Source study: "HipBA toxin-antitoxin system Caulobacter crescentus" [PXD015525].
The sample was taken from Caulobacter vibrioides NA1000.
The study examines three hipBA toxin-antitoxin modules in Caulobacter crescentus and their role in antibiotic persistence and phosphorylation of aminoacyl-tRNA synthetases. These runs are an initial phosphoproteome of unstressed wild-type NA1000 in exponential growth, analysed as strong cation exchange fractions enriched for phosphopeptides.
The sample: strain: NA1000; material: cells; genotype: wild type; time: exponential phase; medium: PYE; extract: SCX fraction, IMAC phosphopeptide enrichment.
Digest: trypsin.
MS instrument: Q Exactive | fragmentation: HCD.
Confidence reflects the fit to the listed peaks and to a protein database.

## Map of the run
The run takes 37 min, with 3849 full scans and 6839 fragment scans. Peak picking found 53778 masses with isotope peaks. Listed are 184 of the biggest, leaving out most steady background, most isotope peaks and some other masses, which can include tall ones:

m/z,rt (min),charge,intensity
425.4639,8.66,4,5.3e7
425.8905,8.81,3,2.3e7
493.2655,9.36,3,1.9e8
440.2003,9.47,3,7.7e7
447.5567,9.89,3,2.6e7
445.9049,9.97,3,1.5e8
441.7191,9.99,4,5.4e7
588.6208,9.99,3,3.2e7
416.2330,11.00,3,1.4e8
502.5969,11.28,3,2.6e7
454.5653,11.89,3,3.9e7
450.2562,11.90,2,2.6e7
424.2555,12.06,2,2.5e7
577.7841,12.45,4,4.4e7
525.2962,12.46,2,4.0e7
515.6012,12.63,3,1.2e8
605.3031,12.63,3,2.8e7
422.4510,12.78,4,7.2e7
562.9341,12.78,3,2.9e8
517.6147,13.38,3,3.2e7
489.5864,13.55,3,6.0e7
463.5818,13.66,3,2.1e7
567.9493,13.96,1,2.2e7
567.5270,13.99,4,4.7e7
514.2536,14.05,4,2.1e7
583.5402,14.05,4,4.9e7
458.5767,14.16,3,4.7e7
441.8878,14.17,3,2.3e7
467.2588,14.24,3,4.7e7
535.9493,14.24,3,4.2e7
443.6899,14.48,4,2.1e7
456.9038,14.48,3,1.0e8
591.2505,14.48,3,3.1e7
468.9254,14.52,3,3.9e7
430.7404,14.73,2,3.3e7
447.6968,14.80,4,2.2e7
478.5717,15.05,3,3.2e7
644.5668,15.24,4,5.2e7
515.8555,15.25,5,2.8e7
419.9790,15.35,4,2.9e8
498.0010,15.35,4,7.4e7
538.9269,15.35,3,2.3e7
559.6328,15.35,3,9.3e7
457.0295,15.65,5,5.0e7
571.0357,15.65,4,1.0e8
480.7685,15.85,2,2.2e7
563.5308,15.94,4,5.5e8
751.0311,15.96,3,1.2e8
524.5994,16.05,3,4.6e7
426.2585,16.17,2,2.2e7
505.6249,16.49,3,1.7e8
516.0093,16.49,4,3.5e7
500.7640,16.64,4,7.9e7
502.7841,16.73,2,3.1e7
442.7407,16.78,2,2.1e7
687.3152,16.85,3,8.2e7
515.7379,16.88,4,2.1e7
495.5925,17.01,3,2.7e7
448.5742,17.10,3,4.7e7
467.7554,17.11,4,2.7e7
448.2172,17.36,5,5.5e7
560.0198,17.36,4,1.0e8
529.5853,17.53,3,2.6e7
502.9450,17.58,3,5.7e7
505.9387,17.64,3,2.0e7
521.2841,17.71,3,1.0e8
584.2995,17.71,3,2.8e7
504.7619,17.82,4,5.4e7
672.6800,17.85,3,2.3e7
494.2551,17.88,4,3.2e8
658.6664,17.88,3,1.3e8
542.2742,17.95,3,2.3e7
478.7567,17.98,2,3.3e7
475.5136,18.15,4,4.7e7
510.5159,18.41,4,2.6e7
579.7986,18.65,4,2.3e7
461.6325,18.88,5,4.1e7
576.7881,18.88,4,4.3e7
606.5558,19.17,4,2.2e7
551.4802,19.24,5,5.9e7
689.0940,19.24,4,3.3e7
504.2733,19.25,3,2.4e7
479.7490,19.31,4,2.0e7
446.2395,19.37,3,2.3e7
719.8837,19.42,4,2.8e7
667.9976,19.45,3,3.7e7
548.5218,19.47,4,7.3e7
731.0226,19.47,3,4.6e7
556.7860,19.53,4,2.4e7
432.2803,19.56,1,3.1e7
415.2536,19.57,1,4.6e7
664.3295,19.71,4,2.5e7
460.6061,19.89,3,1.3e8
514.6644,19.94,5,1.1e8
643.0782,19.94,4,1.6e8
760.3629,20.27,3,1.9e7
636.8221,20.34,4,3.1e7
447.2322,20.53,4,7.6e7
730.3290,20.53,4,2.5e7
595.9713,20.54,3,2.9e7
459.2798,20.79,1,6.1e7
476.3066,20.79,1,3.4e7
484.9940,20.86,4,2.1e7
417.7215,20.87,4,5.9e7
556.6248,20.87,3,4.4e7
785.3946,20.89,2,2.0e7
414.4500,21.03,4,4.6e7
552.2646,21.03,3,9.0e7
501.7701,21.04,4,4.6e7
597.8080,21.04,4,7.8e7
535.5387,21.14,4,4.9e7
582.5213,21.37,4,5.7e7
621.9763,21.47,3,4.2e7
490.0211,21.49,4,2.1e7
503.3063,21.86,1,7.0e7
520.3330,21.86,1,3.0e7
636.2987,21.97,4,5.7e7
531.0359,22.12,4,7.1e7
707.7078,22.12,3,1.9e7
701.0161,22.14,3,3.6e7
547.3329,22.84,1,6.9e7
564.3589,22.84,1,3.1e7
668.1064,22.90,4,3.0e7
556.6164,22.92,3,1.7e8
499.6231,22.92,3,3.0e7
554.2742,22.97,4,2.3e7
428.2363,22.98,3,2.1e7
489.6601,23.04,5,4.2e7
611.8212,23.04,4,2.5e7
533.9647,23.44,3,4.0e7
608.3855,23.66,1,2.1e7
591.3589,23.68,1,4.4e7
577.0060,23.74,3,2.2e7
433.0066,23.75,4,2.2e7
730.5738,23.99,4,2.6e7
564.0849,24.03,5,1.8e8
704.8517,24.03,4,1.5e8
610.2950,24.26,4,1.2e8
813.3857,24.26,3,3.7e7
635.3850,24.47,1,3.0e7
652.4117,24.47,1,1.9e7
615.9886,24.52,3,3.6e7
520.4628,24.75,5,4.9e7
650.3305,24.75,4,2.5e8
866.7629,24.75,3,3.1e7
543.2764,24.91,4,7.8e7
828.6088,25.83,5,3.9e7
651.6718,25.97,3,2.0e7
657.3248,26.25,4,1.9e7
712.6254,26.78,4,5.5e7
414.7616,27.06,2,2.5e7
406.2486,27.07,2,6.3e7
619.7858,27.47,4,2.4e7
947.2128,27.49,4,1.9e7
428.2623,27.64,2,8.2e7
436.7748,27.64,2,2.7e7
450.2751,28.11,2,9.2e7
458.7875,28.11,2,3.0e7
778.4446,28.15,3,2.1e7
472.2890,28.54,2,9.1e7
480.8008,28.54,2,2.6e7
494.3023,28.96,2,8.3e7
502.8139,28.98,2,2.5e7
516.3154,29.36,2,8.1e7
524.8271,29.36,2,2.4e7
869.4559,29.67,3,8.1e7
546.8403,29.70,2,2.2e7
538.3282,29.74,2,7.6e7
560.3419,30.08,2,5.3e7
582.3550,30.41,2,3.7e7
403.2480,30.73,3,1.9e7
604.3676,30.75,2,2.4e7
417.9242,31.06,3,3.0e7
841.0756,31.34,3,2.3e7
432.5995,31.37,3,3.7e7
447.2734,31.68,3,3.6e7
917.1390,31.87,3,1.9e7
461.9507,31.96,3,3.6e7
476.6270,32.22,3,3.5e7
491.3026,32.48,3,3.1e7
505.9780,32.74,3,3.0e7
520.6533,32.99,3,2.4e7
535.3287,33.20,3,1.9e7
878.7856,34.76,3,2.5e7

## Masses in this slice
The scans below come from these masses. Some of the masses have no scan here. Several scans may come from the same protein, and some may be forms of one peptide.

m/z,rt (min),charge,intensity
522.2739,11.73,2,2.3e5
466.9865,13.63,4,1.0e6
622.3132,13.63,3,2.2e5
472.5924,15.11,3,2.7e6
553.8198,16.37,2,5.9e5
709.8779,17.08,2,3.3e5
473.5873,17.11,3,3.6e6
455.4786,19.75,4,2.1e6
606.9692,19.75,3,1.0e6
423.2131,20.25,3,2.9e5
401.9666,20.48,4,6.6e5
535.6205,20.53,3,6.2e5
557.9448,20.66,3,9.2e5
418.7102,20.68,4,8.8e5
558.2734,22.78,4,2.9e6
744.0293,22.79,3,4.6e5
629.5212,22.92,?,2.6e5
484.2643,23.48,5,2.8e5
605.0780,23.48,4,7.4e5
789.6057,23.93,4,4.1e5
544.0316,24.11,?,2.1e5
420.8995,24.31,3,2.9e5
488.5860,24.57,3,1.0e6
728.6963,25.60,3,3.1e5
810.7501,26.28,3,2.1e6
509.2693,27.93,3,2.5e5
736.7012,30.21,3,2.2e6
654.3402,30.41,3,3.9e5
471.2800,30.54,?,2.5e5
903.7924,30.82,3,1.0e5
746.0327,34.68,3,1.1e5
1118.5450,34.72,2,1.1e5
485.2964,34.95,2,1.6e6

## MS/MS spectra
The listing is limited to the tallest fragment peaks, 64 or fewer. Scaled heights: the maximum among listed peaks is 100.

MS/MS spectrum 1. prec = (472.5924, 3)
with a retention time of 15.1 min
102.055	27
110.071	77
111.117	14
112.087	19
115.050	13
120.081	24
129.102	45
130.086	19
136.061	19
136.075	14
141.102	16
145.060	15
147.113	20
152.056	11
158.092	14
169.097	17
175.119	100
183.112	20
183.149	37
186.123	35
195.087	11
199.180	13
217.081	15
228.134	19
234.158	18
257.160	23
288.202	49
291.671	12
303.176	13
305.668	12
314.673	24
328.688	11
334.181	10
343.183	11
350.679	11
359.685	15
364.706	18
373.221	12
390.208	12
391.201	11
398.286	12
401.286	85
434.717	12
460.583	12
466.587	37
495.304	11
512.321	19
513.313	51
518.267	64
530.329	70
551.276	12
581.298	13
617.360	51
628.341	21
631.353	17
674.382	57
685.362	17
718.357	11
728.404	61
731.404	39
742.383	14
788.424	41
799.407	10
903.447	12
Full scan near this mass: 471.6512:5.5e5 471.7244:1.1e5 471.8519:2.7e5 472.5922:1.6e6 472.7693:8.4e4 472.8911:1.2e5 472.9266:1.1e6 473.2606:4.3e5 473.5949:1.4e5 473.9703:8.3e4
Match: RKLDDGGGSELIR 99%
From: Regulatory protein VirG (CCNA_01240, A0A0H3C6V8)
Assigned peaks: 175.119 is y1, 288.202 is y2, 401.286 is y3, 530.329 is y4, 617.360 is y5, 674.382 is y6, 731.404 is y7, 788.424 is y8, 903.447 is y9, 398.286 is b3, 513.313 is b4, 257.160 is b4^2, 628.341 is b5, 314.673 is b5^2, 685.362 is b6, 343.183 is b6^2, 742.383 is b7, 799.407 is b8, 158.092 is y1-17, 512.321 is y4-18, 328.688 is y6-18^2, 495.304 is b4-18, 305.668 is b5-18^2, 334.181 is b6-18^2, 391.201 is b8-18^2, 434.717 is b9-18^2, 466.587 is p-18^3, 115.050 is int GG, 145.060 is int GS, 217.081 is int SE, 102.055 is imm. E, 112.087 is imm. R-17

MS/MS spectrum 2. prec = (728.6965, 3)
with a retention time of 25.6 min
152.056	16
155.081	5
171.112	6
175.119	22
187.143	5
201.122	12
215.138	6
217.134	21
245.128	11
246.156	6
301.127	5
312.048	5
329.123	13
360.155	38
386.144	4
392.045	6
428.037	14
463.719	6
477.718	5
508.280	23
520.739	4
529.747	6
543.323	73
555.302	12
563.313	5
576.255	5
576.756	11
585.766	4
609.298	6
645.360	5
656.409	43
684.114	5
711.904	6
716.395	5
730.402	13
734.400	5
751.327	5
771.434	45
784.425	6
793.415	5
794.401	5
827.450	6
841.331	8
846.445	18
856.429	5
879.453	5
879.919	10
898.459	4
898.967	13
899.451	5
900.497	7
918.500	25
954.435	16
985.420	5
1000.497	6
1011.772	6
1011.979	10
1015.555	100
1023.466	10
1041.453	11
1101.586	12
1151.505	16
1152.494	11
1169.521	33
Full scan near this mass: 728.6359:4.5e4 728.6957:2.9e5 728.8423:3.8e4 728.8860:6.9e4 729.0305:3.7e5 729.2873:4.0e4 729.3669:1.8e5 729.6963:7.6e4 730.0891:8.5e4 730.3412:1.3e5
Match: [Formyl]-YHGPKDDLSQPFDLPTAVR 85%; anything else 15%
From: M28-family zinc peptidase (CCNA_02662, A0A0H3CB63)
Assigned peaks: 175.119 is y1, 543.323 is y5, 656.409 is y6, 771.434 is y7, 918.500 is y8, 1015.555 is y9, 508.280 is y9^2, 329.123 is b2, 386.144 is b3, 954.435 is b8, 477.718 is b8^2, 1041.453 is b9, 1169.521 is b10, 900.497 is y8-18, 1151.505 is b10-18, 1152.494 is b10-17, 576.255 is b10-18^2, 576.756 is b10-17^2, 301.127 is a2, 155.081 is int GP, 171.112 is int AV, 201.122 is int LS, 217.134 is int PF-28, 245.128 is int PF, 360.155 is int PFD

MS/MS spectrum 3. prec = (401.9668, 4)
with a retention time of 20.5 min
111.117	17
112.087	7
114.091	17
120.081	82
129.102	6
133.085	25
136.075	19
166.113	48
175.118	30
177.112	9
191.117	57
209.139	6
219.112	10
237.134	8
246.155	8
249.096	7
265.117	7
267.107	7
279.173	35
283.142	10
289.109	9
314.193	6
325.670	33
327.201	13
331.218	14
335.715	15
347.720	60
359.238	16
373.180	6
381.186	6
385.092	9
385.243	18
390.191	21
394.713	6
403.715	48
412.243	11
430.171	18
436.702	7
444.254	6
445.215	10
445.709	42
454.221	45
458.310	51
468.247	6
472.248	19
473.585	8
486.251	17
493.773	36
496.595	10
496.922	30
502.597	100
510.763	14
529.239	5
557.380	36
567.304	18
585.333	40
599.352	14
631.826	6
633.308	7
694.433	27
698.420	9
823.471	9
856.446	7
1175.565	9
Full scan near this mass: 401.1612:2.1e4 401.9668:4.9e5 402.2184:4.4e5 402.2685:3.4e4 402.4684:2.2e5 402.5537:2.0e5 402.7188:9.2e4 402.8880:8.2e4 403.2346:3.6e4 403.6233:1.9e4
Match: VSRELLQEFGDRR 99%
From: Pyruvate dehydrogenase E1 component subunit beta (CCNA_01800, A0A0H3C950)
Assigned peaks: 175.118 is y1, 331.218 is y2, 166.113 is y2^2, 325.670 is y5^2, 390.191 is y6^2, 454.221 is y7^2, 510.763 is y8^2, 567.304 is y9^2, 631.826 is y10^2, 473.585 is y11^3, 502.597 is y12^3, 472.248 is b4, 585.333 is b5, 698.420 is b6, 314.193 is y2-17, 633.308 is y5-17, 381.186 is y6-18^2, 445.215 is y7-18^2, 445.709 is y7-17^2, 444.254 is a4, 373.180 is int SRE, 112.087 is imm. R-17, 120.081 is imm. F

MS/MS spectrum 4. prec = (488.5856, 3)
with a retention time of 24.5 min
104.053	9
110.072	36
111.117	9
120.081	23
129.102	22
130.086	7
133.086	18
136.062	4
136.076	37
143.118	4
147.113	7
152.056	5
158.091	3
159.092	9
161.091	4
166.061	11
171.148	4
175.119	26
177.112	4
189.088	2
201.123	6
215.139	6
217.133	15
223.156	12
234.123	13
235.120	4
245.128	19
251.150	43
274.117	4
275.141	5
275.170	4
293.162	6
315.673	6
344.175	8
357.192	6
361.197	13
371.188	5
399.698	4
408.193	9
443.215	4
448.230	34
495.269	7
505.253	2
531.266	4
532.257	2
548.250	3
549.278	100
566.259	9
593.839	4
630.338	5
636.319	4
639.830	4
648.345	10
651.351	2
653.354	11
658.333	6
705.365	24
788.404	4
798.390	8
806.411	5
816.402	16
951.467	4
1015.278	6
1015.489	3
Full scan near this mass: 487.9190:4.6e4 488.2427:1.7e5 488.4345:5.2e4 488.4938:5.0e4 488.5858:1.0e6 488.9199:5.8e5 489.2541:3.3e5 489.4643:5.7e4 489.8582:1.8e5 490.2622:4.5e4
Match: LHPFYTGVTSWR 99%
From: Inorganic pyrophosphatase (ppa, Q9AC20)
Assigned peaks: 175.119 is y1, 361.197 is y2, 448.230 is y3, 549.278 is y4, 275.141 is y4^2, 648.345 is y5, 705.365 is y6, 806.411 is y7, 251.150 is b2, 495.269 is b4, 658.333 is b5, 816.402 is b7, 158.091 is y1-17, 344.175 is y2-17, 531.266 is y4-18, 630.338 is y5-18, 315.673 is y5-18^2, 788.404 is y7-18, 951.467 is y8-18, 371.188 is b6-18^2, 798.390 is b7-18, 399.698 is b7-18^2, 636.319 is b11-18^2, 223.156 is a2, 161.091 is int TS-28, 189.088 is int TS, 201.123 is int VT, 217.133 is int PF-28, 235.120 is int HP, 245.128 is int PF, 274.117 is int SW, 408.193 is int PFY, 566.259 is int PFYTG, 110.072 is imm. H, 120.081 is imm. F, 136.076 is imm. Y, 159.092 is imm. W

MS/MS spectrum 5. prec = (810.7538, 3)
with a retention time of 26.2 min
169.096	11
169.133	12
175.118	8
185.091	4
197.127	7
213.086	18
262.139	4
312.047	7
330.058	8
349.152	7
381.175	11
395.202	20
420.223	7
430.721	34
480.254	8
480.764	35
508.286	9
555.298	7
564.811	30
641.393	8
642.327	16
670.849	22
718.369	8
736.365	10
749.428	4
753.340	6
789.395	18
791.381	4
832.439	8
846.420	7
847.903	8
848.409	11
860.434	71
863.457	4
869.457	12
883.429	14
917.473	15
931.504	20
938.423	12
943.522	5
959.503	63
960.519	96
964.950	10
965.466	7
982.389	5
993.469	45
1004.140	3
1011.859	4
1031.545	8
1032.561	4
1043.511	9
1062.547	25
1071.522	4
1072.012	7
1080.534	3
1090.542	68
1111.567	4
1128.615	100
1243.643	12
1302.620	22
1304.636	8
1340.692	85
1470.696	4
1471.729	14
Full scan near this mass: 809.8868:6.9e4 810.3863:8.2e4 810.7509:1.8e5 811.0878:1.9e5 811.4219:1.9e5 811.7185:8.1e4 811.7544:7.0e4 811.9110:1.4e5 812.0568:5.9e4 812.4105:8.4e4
Match: RAAASQGFAVMPDPAPNQLSFVR 99%
From: M28-family zinc peptidase (CCNA_02662, A0A0H3CB63)
Assigned peaks: 175.118 is y1, 508.286 is y4, 749.428 is y6, 960.519 is y8, 480.764 is y8^2, 1128.615 is y10, 564.811 is y10^2, 1243.643 is y11, 1340.692 is y12, 670.849 is y12^2, 1471.729 is y13, 736.365 is y13^2, 642.327 is b7, 789.395 is b8, 395.202 is b8^2, 860.434 is b9, 430.721 is b9^2, 959.503 is b10, 480.254 is b10^2, 1090.542 is b11, 1302.620 is b13, 1470.696 is b15, 832.439 is a9, 931.504 is a10, 1062.547 is a11, 169.096 is int PA, 185.091 is int PD-28, 213.086 is int PD, 381.175 is int PDPA

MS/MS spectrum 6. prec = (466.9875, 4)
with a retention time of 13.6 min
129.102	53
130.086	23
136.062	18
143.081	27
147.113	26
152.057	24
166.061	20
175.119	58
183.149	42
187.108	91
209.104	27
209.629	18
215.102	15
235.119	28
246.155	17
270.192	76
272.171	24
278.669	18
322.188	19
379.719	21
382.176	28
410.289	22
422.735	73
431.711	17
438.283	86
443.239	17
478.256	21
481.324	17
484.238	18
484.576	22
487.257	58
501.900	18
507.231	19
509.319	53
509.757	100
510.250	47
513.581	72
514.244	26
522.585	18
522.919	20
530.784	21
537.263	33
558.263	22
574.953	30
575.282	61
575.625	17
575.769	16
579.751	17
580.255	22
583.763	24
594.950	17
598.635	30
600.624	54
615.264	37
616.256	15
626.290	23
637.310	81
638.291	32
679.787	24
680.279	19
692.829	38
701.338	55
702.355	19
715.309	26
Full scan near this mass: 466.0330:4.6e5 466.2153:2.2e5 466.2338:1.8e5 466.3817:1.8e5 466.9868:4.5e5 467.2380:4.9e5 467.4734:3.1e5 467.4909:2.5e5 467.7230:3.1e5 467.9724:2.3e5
Match: AALAHQGGADEPLTDSRR 99%
From: Fumarylacetoacetate (FAA) hydrolase family protein (CCNA_01486, A0A0H3C821)
Assigned peaks: 175.119 is y1, 209.629 is y3^2, 422.735 is y7^2, 487.257 is y8^2, 637.310 is y12^2, 701.338 is y13^2, 513.581 is y14^3, 537.263 is y15^3, 574.953 is y16^3, 598.635 is y17^3, 143.081 is b2, 478.256 is y8-18^2, 692.829 is y13-17^2, 322.188 is int LAH, 575.282 is y16^3 iso1

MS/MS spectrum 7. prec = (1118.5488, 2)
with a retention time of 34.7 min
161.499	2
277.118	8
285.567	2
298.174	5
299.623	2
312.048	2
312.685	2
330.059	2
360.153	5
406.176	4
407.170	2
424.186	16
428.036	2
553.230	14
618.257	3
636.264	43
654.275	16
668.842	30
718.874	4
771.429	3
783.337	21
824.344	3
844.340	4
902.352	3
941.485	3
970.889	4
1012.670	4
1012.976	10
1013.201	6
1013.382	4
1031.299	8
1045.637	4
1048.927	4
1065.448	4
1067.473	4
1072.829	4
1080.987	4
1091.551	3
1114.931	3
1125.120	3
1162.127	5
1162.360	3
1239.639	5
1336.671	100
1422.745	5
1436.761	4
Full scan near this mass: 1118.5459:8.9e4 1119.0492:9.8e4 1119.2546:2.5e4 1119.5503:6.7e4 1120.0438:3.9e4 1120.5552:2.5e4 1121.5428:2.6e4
Match: [Formyl]-FTFETFVPGPANEFAHAVAR 40%; anything else 60%
From: Chromosomal replication initiator protein DnaA (dnaA, B8GWW5), if the peptide is right
Assigned peaks: 771.429 is y7, 1239.639 is y12, 1336.671 is y13, 668.842 is y13^2, 277.118 is b2, 424.186 is b3, 553.230 is b4, 654.275 is b5, 406.176 is b3-18, 636.264 is b5-18, 783.337 is b6-18

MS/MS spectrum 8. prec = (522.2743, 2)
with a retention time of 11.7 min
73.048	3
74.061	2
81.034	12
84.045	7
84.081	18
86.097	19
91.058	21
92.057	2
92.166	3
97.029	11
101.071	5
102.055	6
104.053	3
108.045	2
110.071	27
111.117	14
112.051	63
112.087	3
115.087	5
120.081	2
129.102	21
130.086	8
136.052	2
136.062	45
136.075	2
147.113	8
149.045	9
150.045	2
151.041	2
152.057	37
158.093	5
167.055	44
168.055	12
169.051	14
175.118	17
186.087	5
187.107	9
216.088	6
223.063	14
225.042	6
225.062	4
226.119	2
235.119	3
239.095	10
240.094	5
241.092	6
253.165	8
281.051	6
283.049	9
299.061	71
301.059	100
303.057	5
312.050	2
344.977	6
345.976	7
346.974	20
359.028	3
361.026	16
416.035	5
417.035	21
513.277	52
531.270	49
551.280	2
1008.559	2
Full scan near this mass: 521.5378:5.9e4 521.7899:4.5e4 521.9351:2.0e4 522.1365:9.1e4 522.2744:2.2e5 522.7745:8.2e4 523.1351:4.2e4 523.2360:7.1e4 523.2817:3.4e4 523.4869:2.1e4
Match: none found

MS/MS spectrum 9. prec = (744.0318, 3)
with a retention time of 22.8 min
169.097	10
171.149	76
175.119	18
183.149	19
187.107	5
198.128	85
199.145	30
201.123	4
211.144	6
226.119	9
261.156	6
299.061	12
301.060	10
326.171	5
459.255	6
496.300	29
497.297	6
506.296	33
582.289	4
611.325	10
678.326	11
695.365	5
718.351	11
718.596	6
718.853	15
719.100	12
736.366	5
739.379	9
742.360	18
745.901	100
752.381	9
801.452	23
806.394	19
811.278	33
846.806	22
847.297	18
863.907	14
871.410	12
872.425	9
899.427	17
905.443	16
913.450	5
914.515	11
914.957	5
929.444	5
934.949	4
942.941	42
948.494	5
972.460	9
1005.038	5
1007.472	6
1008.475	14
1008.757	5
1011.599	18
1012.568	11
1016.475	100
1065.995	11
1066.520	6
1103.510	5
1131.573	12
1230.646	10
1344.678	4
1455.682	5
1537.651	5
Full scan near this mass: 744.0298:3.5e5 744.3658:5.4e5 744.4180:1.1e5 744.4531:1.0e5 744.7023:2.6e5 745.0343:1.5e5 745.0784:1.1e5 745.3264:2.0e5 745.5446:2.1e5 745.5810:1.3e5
Match: VVFSADRPPSAMTEMDAHLR 99%
From: Chromosomal replication initiator protein DnaA (dnaA, B8GWW5)
Assigned peaks: 175.119 is y1, 496.300 is y4, 611.325 is y5, 742.360 is y6, 871.410 is y7, 972.460 is y8, 1103.510 is y9, 1455.682 is y13, 806.394 is y14^2, 863.907 is y15^2, 899.427 is y16^2, 942.941 is y17^2, 1016.475 is y18^2, 199.145 is b2, 1007.472 is y18-18^2, 171.149 is a2

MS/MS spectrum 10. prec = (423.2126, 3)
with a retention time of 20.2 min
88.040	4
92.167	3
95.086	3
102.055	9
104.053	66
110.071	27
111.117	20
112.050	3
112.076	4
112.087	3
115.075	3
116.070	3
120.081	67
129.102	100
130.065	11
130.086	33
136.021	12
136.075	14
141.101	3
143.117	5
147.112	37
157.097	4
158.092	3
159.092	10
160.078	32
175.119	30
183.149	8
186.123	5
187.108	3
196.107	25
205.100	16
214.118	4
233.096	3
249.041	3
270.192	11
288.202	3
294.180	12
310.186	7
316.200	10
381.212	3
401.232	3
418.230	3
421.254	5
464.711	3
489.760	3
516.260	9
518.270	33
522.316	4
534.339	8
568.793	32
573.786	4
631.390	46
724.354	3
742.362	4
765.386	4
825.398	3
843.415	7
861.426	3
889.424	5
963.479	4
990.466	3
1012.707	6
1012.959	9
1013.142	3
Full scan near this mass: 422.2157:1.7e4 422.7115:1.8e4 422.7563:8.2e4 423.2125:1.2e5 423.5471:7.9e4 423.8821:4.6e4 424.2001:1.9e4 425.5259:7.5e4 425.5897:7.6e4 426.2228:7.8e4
Match: MTGGRPTWSFK 99%
From: DnaJ domain protein (CCNA_03105, A0A0H3CDY5)
Assigned peaks: 147.112 is y1, 294.180 is y2, 381.212 is y3, 765.386 is y6, 489.760 is y8^2, 518.270 is y9^2, 568.793 is y10^2, 233.096 is b2, 129.102 is y1-18, 130.086 is y1-17, 205.100 is a2, 104.053 is imm. M, 112.087 is imm. R-17, 120.081 is imm. F, 159.092 is imm. W

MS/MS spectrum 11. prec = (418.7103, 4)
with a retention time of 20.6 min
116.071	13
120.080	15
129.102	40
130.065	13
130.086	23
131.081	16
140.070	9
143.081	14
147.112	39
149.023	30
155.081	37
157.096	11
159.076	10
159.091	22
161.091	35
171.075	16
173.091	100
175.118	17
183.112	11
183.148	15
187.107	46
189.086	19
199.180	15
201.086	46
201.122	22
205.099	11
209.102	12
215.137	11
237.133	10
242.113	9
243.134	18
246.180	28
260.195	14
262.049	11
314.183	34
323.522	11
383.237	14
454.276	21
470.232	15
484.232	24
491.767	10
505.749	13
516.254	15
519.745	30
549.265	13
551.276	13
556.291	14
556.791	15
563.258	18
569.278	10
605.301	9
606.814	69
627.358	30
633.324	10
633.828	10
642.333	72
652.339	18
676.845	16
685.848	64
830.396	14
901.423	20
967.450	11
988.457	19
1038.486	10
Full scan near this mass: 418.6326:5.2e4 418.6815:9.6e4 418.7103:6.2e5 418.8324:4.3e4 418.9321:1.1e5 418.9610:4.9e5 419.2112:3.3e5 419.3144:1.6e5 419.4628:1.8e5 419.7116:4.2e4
Match: AETSATERWWAHVK 99%
From: M28-family zinc peptidase (CCNA_02662, A0A0H3CB63)
Assigned peaks: 147.112 is y1, 246.180 is y2, 383.237 is y3, 454.276 is y4, 491.767 is y7^2, 556.291 is y8^2, 606.814 is y9^2, 642.333 is y10^2, 685.848 is y11^2, 201.086 is b2, 129.102 is y1-18, 130.086 is y1-17, 633.324 is y10-18^2, 676.845 is y11-18^2, 173.091 is a2, 159.091 is imm. W, 556.791 is y8^2 iso1, 633.828 is y10-18^2 iso1

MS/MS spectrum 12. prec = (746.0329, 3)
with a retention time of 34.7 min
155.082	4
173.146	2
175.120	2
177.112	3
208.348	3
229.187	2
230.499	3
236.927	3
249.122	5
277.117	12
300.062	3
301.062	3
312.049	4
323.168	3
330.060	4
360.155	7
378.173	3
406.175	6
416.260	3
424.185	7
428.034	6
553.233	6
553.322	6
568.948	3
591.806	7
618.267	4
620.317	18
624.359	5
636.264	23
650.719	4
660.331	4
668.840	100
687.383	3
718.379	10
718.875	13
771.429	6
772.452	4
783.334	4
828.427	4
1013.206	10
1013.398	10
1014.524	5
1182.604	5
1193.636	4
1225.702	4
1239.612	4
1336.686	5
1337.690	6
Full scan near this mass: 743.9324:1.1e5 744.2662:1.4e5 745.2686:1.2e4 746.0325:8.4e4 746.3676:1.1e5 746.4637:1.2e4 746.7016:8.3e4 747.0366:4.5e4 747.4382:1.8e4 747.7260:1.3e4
Match: [Formyl]-FTFETFVPGPANEFAHAVAR 85%; anything else 15%
From: Chromosomal replication initiator protein DnaA (dnaA, B8GWW5)
Assigned peaks: 175.120 is y1, 416.260 is y4, 553.322 is y5, 624.359 is y6, 771.429 is y7, 1014.524 is y9, 1182.604 is y11, 591.806 is y11^2, 1239.612 is y12, 620.317 is y12^2, 1336.686 is y13, 668.840 is y13^2, 718.379 is y14^2, 277.117 is b2, 424.185 is b3, 553.233 is b4, 660.331 is y13-17^2, 406.175 is b3-18, 636.264 is b5-18, 783.334 is b6-18, 249.122 is a2, 155.082 is int PG, 718.875 is y14^2 iso1, 1337.690 is y13 iso1

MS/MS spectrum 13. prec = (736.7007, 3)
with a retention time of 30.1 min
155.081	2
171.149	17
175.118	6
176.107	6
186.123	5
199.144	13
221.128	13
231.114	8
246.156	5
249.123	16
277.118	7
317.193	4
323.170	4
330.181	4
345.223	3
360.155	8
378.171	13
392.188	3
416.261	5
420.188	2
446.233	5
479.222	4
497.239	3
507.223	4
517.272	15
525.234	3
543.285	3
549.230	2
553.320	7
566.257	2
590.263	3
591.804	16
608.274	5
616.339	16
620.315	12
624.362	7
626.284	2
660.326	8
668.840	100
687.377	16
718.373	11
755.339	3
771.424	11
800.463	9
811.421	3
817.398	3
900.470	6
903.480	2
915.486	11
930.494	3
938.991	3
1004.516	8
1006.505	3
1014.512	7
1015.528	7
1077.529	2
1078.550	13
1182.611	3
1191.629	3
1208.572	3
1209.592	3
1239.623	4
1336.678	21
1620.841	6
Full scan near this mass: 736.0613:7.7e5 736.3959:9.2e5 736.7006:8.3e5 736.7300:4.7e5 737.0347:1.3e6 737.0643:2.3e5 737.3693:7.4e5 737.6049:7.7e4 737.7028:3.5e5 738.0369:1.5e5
Against scan 12, the neutral mass is about 28.00 Da lighter. Shared peaks include scan 12's y9, y11, y11^2, y12, y12^2, y13, y13^2 and y14^2. Shifted by that mass: scan 12's b2 to 249.123, b4 to 525.234.
Match: FTFETFVPGPANEFAHAVAR 98%
From: Chromosomal replication initiator protein DnaA (dnaA, B8GWW5)
Assigned peaks: 175.118 is y1, 246.156 is y2, 345.223 is y3, 416.261 is y4, 553.320 is y5, 624.362 is y6, 771.424 is y7, 900.470 is y8, 1014.512 is y9, 543.285 is y10^2, 1182.611 is y11, 591.804 is y11^2, 1239.623 is y12, 620.315 is y12^2, 1336.678 is y13, 668.840 is y13^2, 718.373 is y14^2, 249.123 is b2, 525.234 is b4, 626.284 is b5, 660.326 is y13-17^2, 231.114 is b2-18, 507.223 is b4-18, 608.274 is b5-18, 755.339 is b6-18, 221.128 is a2, 497.239 is a4, 155.081 is int PG, 277.118 is int FE, 323.170 is int PGPA, 566.257 is int PGPANE
Another precursor seems to contribute: VVMAGKPFGQIYDLAVAEAAR (3+), giving 199.144 is b2, 317.193 is y3, 446.233 is y4, 517.272 is y5, 616.339 is y6, 687.377 is y7, 800.463 is y8, 915.486 is y9, 1078.550 is y10, 1191.629 is y11, 1620.841 is y15

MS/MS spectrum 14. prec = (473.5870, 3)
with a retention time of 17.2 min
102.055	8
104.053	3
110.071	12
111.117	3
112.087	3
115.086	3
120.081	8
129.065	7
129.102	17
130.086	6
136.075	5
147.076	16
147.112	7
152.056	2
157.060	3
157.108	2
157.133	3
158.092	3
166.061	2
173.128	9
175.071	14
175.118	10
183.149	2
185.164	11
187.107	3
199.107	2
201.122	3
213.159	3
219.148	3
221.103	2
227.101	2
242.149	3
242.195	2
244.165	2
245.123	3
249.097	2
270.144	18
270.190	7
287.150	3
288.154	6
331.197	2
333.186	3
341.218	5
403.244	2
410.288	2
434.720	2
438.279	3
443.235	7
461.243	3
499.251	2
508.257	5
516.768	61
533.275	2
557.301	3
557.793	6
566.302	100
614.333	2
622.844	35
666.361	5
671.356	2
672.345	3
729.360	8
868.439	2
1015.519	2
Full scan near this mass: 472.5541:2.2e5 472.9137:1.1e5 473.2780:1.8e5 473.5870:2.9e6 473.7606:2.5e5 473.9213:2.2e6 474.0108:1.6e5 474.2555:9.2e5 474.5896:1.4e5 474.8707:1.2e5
Match: SSIVFRGPNGAASR 99%
From: Pyruvate dehydrogenase E1 component subunit beta (CCNA_01800, A0A0H3C950)
Assigned peaks: 175.118 is y1, 333.186 is y3, 461.243 is y5, 672.345 is y7, 729.360 is y8, 443.235 is y9^2, 516.768 is y10^2, 566.302 is y11^2, 622.844 is y12^2, 666.361 is y13^2, 175.071 is b2, 288.154 is b3, 1015.519 is b10, 157.108 is y1-18, 158.092 is y1-17, 245.123 is y2-17, 868.439 is y9-17, 434.720 is y9-17^2, 508.257 is y10-17^2, 557.301 is y11-18^2, 557.793 is y11-17^2, 614.333 is y12-17^2, 157.060 is b2-18, 270.144 is b3-18, 147.076 is a2, 129.065 is int GA, 173.128 is int SI-28, 185.164 is int IV-28, 201.122 is int SI, 213.159 is int IV, 403.244 is int VFR, 112.087 is imm. R-17, 120.081 is imm. F

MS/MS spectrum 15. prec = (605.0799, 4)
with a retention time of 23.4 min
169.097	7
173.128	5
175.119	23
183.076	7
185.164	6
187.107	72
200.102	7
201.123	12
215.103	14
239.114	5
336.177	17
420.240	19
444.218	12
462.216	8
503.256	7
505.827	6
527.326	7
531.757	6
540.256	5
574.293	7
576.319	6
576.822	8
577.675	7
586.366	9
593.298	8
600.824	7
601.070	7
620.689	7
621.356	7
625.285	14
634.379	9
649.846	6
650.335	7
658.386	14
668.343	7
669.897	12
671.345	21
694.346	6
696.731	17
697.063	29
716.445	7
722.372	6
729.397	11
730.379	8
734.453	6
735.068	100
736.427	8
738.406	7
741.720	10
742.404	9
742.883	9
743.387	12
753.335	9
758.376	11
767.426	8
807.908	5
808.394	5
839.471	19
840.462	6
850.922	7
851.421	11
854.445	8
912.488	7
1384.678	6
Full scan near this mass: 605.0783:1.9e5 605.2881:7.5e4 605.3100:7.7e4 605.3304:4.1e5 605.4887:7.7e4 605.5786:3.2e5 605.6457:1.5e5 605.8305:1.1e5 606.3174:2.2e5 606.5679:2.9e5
Match: DVDDLERVHAQELTRIPGVVR 99%
From: AsnC-family transcriptional regulator (CCNA_03688, A0A0H3CFN2)
Assigned peaks: 175.119 is y1, 527.326 is y5, 505.827 is y9^2, 634.379 is y11^2, 669.897 is y12^2, 577.675 is y15^3, 620.689 is y16^3, 658.386 is y17^3, 696.731 is y18^3, 735.068 is y19^3, 576.319 is y20^4, 215.103 is b2, 540.256 is b9^2, 593.298 is b15^3, 187.107 is a2, 600.824 is p-17^4, 200.102 is int AQ, 601.070 is p-17^4 iso1, 697.063 is y18^3 iso1

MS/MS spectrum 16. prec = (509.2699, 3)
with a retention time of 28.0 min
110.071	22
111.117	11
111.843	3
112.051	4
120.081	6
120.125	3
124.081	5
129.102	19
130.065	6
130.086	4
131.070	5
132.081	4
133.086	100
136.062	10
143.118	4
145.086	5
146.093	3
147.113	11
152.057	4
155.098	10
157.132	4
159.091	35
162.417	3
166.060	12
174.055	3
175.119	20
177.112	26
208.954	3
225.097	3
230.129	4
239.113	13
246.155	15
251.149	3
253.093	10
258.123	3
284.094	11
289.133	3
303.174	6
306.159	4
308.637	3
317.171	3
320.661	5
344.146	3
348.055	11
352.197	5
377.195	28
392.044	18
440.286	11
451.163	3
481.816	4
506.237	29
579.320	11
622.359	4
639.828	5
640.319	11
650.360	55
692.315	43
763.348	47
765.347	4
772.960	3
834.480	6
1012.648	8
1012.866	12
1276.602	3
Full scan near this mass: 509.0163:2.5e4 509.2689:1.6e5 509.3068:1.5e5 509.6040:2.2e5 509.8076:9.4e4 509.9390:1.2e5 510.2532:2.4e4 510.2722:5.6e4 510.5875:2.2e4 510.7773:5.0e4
Match: THLLNALAWEAMR 99%
From: Chromosomal replication initiator protein DnaA (dnaA, B8GWW5)
Assigned peaks: 175.119 is y1, 306.159 is y2, 377.195 is y3, 506.237 is y4, 692.315 is y5, 763.348 is y6, 239.113 is b2, 352.197 is b3, 579.320 is b5, 650.360 is b6, 834.480 is b8, 289.133 is y2-17, 317.171 is b6-17^2, 230.129 is int AW-28, 251.149 is int HL, 258.123 is int AW, 110.071 is imm. H, 159.091 is imm. W

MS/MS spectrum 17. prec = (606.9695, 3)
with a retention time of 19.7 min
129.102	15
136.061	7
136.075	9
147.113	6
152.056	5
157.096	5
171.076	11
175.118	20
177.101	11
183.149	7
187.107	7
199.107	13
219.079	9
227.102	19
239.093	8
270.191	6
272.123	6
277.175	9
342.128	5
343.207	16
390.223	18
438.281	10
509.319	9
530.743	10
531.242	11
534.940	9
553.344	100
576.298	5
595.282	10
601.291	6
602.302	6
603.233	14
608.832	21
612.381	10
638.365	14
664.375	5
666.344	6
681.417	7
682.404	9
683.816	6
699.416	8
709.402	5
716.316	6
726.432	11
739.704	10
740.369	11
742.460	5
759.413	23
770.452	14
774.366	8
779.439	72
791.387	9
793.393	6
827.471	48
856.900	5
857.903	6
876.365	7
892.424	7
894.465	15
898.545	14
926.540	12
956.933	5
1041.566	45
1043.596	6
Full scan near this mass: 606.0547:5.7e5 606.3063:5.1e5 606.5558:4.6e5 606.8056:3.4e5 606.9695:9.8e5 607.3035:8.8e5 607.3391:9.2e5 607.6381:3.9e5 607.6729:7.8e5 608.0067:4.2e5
Match: SERDDLMGRPYGLGPR 90%
From: phospholipase C (CCNA_03126, A0A0H3CCF7)
Assigned peaks: 175.118 is y1, 759.413 is y7, 608.832 is y11^2, 666.344 is y12^2, 534.940 is y14^3, 603.233 is b5, 716.316 is b6, 530.743 is b9^2, 774.366 is b14^2, 793.393 is y14-17^2, 601.291 is p-17^3, 136.075 is imm. Y, 531.242 is b9^2 iso1
Another precursor seems to contribute: IRTLGASAGVDPEPLPAR (3+), giving 270.191 is b2, 343.207 is y3, 553.344 is y5, 612.381 is b6, 699.416 is b7, 770.452 is b8, 779.439 is y7, 827.471 is b9, 894.465 is y8, 926.540 is b10, 1041.566 is b11

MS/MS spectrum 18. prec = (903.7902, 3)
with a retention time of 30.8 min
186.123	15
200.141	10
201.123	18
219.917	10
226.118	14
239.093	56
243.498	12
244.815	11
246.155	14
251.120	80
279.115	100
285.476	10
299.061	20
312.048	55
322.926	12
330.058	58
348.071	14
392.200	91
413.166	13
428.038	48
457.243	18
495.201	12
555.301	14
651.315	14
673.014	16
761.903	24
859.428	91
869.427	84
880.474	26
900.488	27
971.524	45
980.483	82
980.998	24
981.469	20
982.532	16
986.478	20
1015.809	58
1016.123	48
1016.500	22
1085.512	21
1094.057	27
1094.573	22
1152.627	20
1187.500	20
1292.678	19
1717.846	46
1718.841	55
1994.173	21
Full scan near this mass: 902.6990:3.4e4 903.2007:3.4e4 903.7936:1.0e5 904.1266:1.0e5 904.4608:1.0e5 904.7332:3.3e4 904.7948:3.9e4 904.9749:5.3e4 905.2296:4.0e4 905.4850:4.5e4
Match: MFLMGVAGGKPPAGEIGVQPEWFYK 90%
From: Fumarylacetoacetate (FAA) hydrolase family protein (CCNA_01486, A0A0H3C821)
Assigned peaks: 457.243 is y3, 869.427 is y6, 1717.846 is y15, 859.428 is y15^2, 980.483 is y18^2, 1094.057 is y21^2, 279.115 is b2, 392.200 is b3, 251.120 is a2, 226.118 is int PAG, 1718.841 is y15 iso1

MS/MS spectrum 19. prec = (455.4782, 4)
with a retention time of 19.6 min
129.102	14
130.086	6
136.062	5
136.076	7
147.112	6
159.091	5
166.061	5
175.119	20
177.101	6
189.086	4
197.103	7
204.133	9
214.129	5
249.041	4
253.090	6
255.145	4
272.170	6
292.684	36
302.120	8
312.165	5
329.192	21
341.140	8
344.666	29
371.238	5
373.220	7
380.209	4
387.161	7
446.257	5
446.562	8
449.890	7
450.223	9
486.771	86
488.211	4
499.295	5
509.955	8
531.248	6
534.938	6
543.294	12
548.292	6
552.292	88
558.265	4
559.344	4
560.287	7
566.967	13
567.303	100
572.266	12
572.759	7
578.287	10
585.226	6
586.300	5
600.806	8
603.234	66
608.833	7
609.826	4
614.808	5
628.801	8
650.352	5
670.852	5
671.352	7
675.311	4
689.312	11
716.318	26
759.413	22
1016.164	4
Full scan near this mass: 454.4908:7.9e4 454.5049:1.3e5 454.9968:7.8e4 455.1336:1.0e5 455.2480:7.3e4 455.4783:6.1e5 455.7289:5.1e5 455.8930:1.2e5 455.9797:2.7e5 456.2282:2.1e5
Same neutral mass as scan 17, in a different charge state and at about the same time. Shared peaks include that scan's b5, b6, y1, y7, y11^2 and y14^3.
Match: SERDDLMGRPYGLGPR 99%
From: phospholipase C (CCNA_03126, A0A0H3CCF7)
Assigned peaks: 175.119 is y1, 272.170 is y2, 329.192 is y3, 499.295 is y5, 759.413 is y7, 380.209 is y7^2, 486.771 is y9^2, 552.292 is y10^2, 608.833 is y11^2, 534.938 is y14^3, 488.211 is b4, 603.234 is b5, 302.120 is b5^2, 716.318 is b6, 689.312 is b12^2, 255.145 is y2-17, 312.165 is y3-17, 585.226 is b5-18, 189.086 is a2, 214.129 is int GR, 387.161 is int RDD, 136.076 is imm. Y

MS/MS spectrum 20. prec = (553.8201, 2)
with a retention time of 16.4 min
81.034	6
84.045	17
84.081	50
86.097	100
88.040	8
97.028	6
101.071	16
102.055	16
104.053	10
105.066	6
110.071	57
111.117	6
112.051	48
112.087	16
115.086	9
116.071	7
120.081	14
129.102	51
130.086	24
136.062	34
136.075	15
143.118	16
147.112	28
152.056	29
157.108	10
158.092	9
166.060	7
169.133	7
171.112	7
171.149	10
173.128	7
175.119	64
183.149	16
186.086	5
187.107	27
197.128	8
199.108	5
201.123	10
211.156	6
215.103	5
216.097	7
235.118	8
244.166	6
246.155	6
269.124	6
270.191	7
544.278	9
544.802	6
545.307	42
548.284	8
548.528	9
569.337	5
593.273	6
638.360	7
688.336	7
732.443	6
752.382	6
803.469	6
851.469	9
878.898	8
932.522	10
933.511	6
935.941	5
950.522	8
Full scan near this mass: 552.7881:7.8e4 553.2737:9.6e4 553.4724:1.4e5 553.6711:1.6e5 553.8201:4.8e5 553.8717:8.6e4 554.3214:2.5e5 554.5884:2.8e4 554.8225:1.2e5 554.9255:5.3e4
Match: RVVYLTAER 99%
From: Chromosomal replication initiator protein DnaA (dnaA, B8GWW5)
Assigned peaks: 175.119 is y1, 752.382 is y6, 851.469 is y7, 950.522 is y8, 732.443 is b6, 803.469 is b7, 932.522 is b8, 157.108 is y1-18, 158.092 is y1-17, 933.511 is y8-17, 545.307 is p-17^2, 84.045 is imm. E-18, 86.097 is imm. L/I, 102.055 is imm. E, 112.087 is imm. R-17, 136.075 is imm. Y

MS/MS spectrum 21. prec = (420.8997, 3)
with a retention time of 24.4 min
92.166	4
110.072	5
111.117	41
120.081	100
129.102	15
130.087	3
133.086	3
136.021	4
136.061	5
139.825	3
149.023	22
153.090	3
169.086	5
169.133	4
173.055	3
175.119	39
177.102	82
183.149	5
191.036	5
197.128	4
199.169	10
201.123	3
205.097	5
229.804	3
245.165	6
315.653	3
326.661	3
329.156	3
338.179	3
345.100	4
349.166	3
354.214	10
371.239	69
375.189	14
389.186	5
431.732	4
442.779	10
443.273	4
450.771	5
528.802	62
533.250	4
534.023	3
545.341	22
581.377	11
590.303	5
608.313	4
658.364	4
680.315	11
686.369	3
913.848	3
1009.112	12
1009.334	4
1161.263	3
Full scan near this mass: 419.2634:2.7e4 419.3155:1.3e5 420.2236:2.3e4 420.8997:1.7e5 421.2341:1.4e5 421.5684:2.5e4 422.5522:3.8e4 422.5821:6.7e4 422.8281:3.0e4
Match: GFGDRFPIPVR 99%
From: phospholipase C (CCNA_03126, A0A0H3CCF7)
Assigned peaks: 175.119 is y1, 371.239 is y3, 581.377 is y5, 442.779 is y7^2, 528.802 is y9^2, 205.097 is b2, 533.250 is b5, 680.315 is b6, 389.186 is b7^2, 354.214 is y3-17, 177.102 is a2, 169.133 is int PV-28, 173.055 is int GD, 197.128 is int PV, 329.156 is int GDR, 120.081 is imm. F

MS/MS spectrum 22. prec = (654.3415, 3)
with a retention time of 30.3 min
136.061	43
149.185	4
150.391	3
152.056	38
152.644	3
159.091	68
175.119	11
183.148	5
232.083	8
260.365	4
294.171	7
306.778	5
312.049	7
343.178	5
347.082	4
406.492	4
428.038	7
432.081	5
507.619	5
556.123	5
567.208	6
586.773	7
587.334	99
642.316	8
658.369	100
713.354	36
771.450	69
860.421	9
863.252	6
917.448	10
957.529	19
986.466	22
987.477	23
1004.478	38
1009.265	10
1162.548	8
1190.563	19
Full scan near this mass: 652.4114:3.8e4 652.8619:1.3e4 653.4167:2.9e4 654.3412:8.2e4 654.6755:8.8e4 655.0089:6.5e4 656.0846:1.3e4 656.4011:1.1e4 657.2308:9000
Match: RELGDAAFGSWIAPAMLR 99%
From: Chromosomal replication initiator protein DnaA (dnaA, B8GWW5)
Assigned peaks: 175.119 is y1, 587.334 is y5, 294.171 is y5^2, 658.369 is y6, 771.450 is y7, 957.529 is y8, 642.316 is b6, 713.354 is b7, 860.421 is b8, 917.448 is b9, 1004.478 is b10, 1190.563 is b11, 986.466 is b10-18, 586.773 is b11-18^2, 159.091 is imm. W, 987.477 is b10-18 iso1

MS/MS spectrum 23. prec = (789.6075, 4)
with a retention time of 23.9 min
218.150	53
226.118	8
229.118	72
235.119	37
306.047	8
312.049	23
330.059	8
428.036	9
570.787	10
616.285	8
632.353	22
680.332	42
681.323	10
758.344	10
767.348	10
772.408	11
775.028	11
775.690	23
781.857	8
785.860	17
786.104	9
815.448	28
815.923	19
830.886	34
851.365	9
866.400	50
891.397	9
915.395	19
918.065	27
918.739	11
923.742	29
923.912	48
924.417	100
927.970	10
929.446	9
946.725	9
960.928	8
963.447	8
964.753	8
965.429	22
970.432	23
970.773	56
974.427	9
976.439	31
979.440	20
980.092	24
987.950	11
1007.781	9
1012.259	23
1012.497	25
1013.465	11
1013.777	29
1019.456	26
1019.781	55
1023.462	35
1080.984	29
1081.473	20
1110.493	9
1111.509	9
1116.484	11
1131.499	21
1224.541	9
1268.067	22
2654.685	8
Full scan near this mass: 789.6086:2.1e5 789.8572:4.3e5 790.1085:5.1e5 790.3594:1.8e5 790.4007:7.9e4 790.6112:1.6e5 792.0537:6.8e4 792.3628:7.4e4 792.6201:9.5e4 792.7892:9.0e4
Match: VEGTPHSWTDAQDAWDQGRMDRWPDAK 99%
From: phospholipase C (CCNA_03126, A0A0H3CCF7)
Assigned peaks: 218.150 is y2, 772.408 is y6, 680.332 is y11^2, 830.886 is y13^2, 866.400 is y14^2, 923.912 is y15^2, 616.285 is y15^3, 987.950 is y16^2, 1023.462 is y17^2, 1080.984 is y18^2, 1131.499 is y19^2, 1224.541 is y20^2, 1268.067 is y21^2, 891.397 is y22^3, 923.742 is y23^3, 976.439 is y25^3, 1019.456 is y26^3, 229.118 is b2, 1110.493 is b10, 980.092 is b25^3, 915.395 is y15-17^2, 979.440 is y16-17^2, 235.119 is int PH, 924.417 is y15^2 iso1

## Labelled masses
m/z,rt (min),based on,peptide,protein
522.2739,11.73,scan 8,not assigned,-
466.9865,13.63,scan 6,AALAHQGGADEPLTDSRR,Fumarylacetoacetate (FAA) hydrolase family protein (A0A0H3C821)
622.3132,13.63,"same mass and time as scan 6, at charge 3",AALAHQGGADEPLTDSRR,Fumarylacetoacetate (FAA) hydrolase family protein (A0A0H3C821)
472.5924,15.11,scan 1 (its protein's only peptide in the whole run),RKLDDGGGSELIR,Regulatory protein VirG (A0A0H3C6V8) (rests on one peptide)
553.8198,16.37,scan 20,RVVYLTAER,dnaA
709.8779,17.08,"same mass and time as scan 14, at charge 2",SSIVFRGPNGAASR,Pyruvate dehydrogenase E1 component subunit beta (A0A0H3C950)
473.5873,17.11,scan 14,SSIVFRGPNGAASR,Pyruvate dehydrogenase E1 component subunit beta (A0A0H3C950)
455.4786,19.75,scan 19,SERDDLMGRPYGLGPR,phospholipase C (A0A0H3CCF7)
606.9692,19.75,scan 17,SERDDLMGRPYGLGPR,phospholipase C (A0A0H3CCF7)
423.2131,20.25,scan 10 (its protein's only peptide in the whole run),MTGGRPTWSFK,DnaJ domain protein (A0A0H3CDY5) (rests on one peptide)
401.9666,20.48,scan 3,VSRELLQEFGDRR,Pyruvate dehydrogenase E1 component subunit beta (A0A0H3C950)
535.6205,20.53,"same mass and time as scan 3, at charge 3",VSRELLQEFGDRR,Pyruvate dehydrogenase E1 component subunit beta (A0A0H3C950)
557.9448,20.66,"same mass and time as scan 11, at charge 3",AETSATERWWAHVK,M28-family zinc peptidase (A0A0H3CB63)
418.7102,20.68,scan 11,AETSATERWWAHVK,M28-family zinc peptidase (A0A0H3CB63)
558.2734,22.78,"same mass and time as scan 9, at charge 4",VVFSADRPPSAMTEMDAHLR,dnaA
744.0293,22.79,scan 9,VVFSADRPPSAMTEMDAHLR,dnaA
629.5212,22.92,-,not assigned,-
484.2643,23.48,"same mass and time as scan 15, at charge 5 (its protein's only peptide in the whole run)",DVDDLERVHAQELTRIPGVVR,AsnC-family transcriptional regulator (A0A0H3CFN2) (rests on one peptide)
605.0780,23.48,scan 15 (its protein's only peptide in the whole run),DVDDLERVHAQELTRIPGVVR,AsnC-family transcriptional regulator (A0A0H3CFN2) (rests on one peptide)
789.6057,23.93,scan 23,VEGTPHSWTDAQDAWDQGRMDRWPDAK,phospholipase C (A0A0H3CCF7)
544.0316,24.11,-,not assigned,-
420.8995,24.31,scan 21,GFGDRFPIPVR,phospholipase C (A0A0H3CCF7)
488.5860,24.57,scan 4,LHPFYTGVTSWR,ppa
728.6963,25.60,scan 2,[Formyl]-YHGPKDDLSQPFDLPTAVR,M28-family zinc peptidase (A0A0H3CB63)
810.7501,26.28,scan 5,RAAASQGFAVMPDPAPNQLSFVR,M28-family zinc peptidase (A0A0H3CB63)
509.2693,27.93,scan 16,THLLNALAWEAMR,dnaA
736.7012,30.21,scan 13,FTFETFVPGPANEFAHAVAR,dnaA
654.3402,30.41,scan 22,RELGDAAFGSWIAPAMLR,dnaA
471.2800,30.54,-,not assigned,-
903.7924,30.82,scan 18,MFLMGVAGGKPPAGEIGVQPEWFYK,Fumarylacetoacetate (FAA) hydrolase family protein (A0A0H3C821)
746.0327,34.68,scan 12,[Formyl]-FTFETFVPGPANEFAHAVAR,dnaA
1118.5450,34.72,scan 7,[Formyl]-FTFETFVPGPANEFAHAVAR (only a guess),"dnaA, if the peptide is right"
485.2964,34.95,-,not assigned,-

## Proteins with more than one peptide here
- Scans 2, 5 and 11: 3 peptides of M28-family zinc peptidase (CCNA_02662, A0A0H3CB63). These scans cover residues 27-40, 422-444 and 482-500 of its 534 residues.
- Scans 3 and 14: 2 peptides of Pyruvate dehydrogenase E1 component subunit beta (CCNA_01800, A0A0H3C950). These scans cover residues 164-176 and 235-248 of its 450 residues.
- Scans 6 and 18: 2 peptides of Fumarylacetoacetate (FAA) hydrolase family protein (CCNA_01486, A0A0H3C821). These scans cover residues 107-149 of its 336 residues.
- Scans 9, 12, 13, 16, 20 and 22: 5 peptides of Chromosomal replication initiator protein DnaA (dnaA, B8GWW5). These scans cover residues 36-53, 153-172, 196-208, 214-222 and 281-300 of its 490 residues. Scan 7 may belong here too.
- Scans 17, 19, 21 and 23: 3 peptides of phospholipase C (CCNA_03126, A0A0H3CCF7). These scans cover residues 65-75, 112-138 and 386-401 of its 686 residues.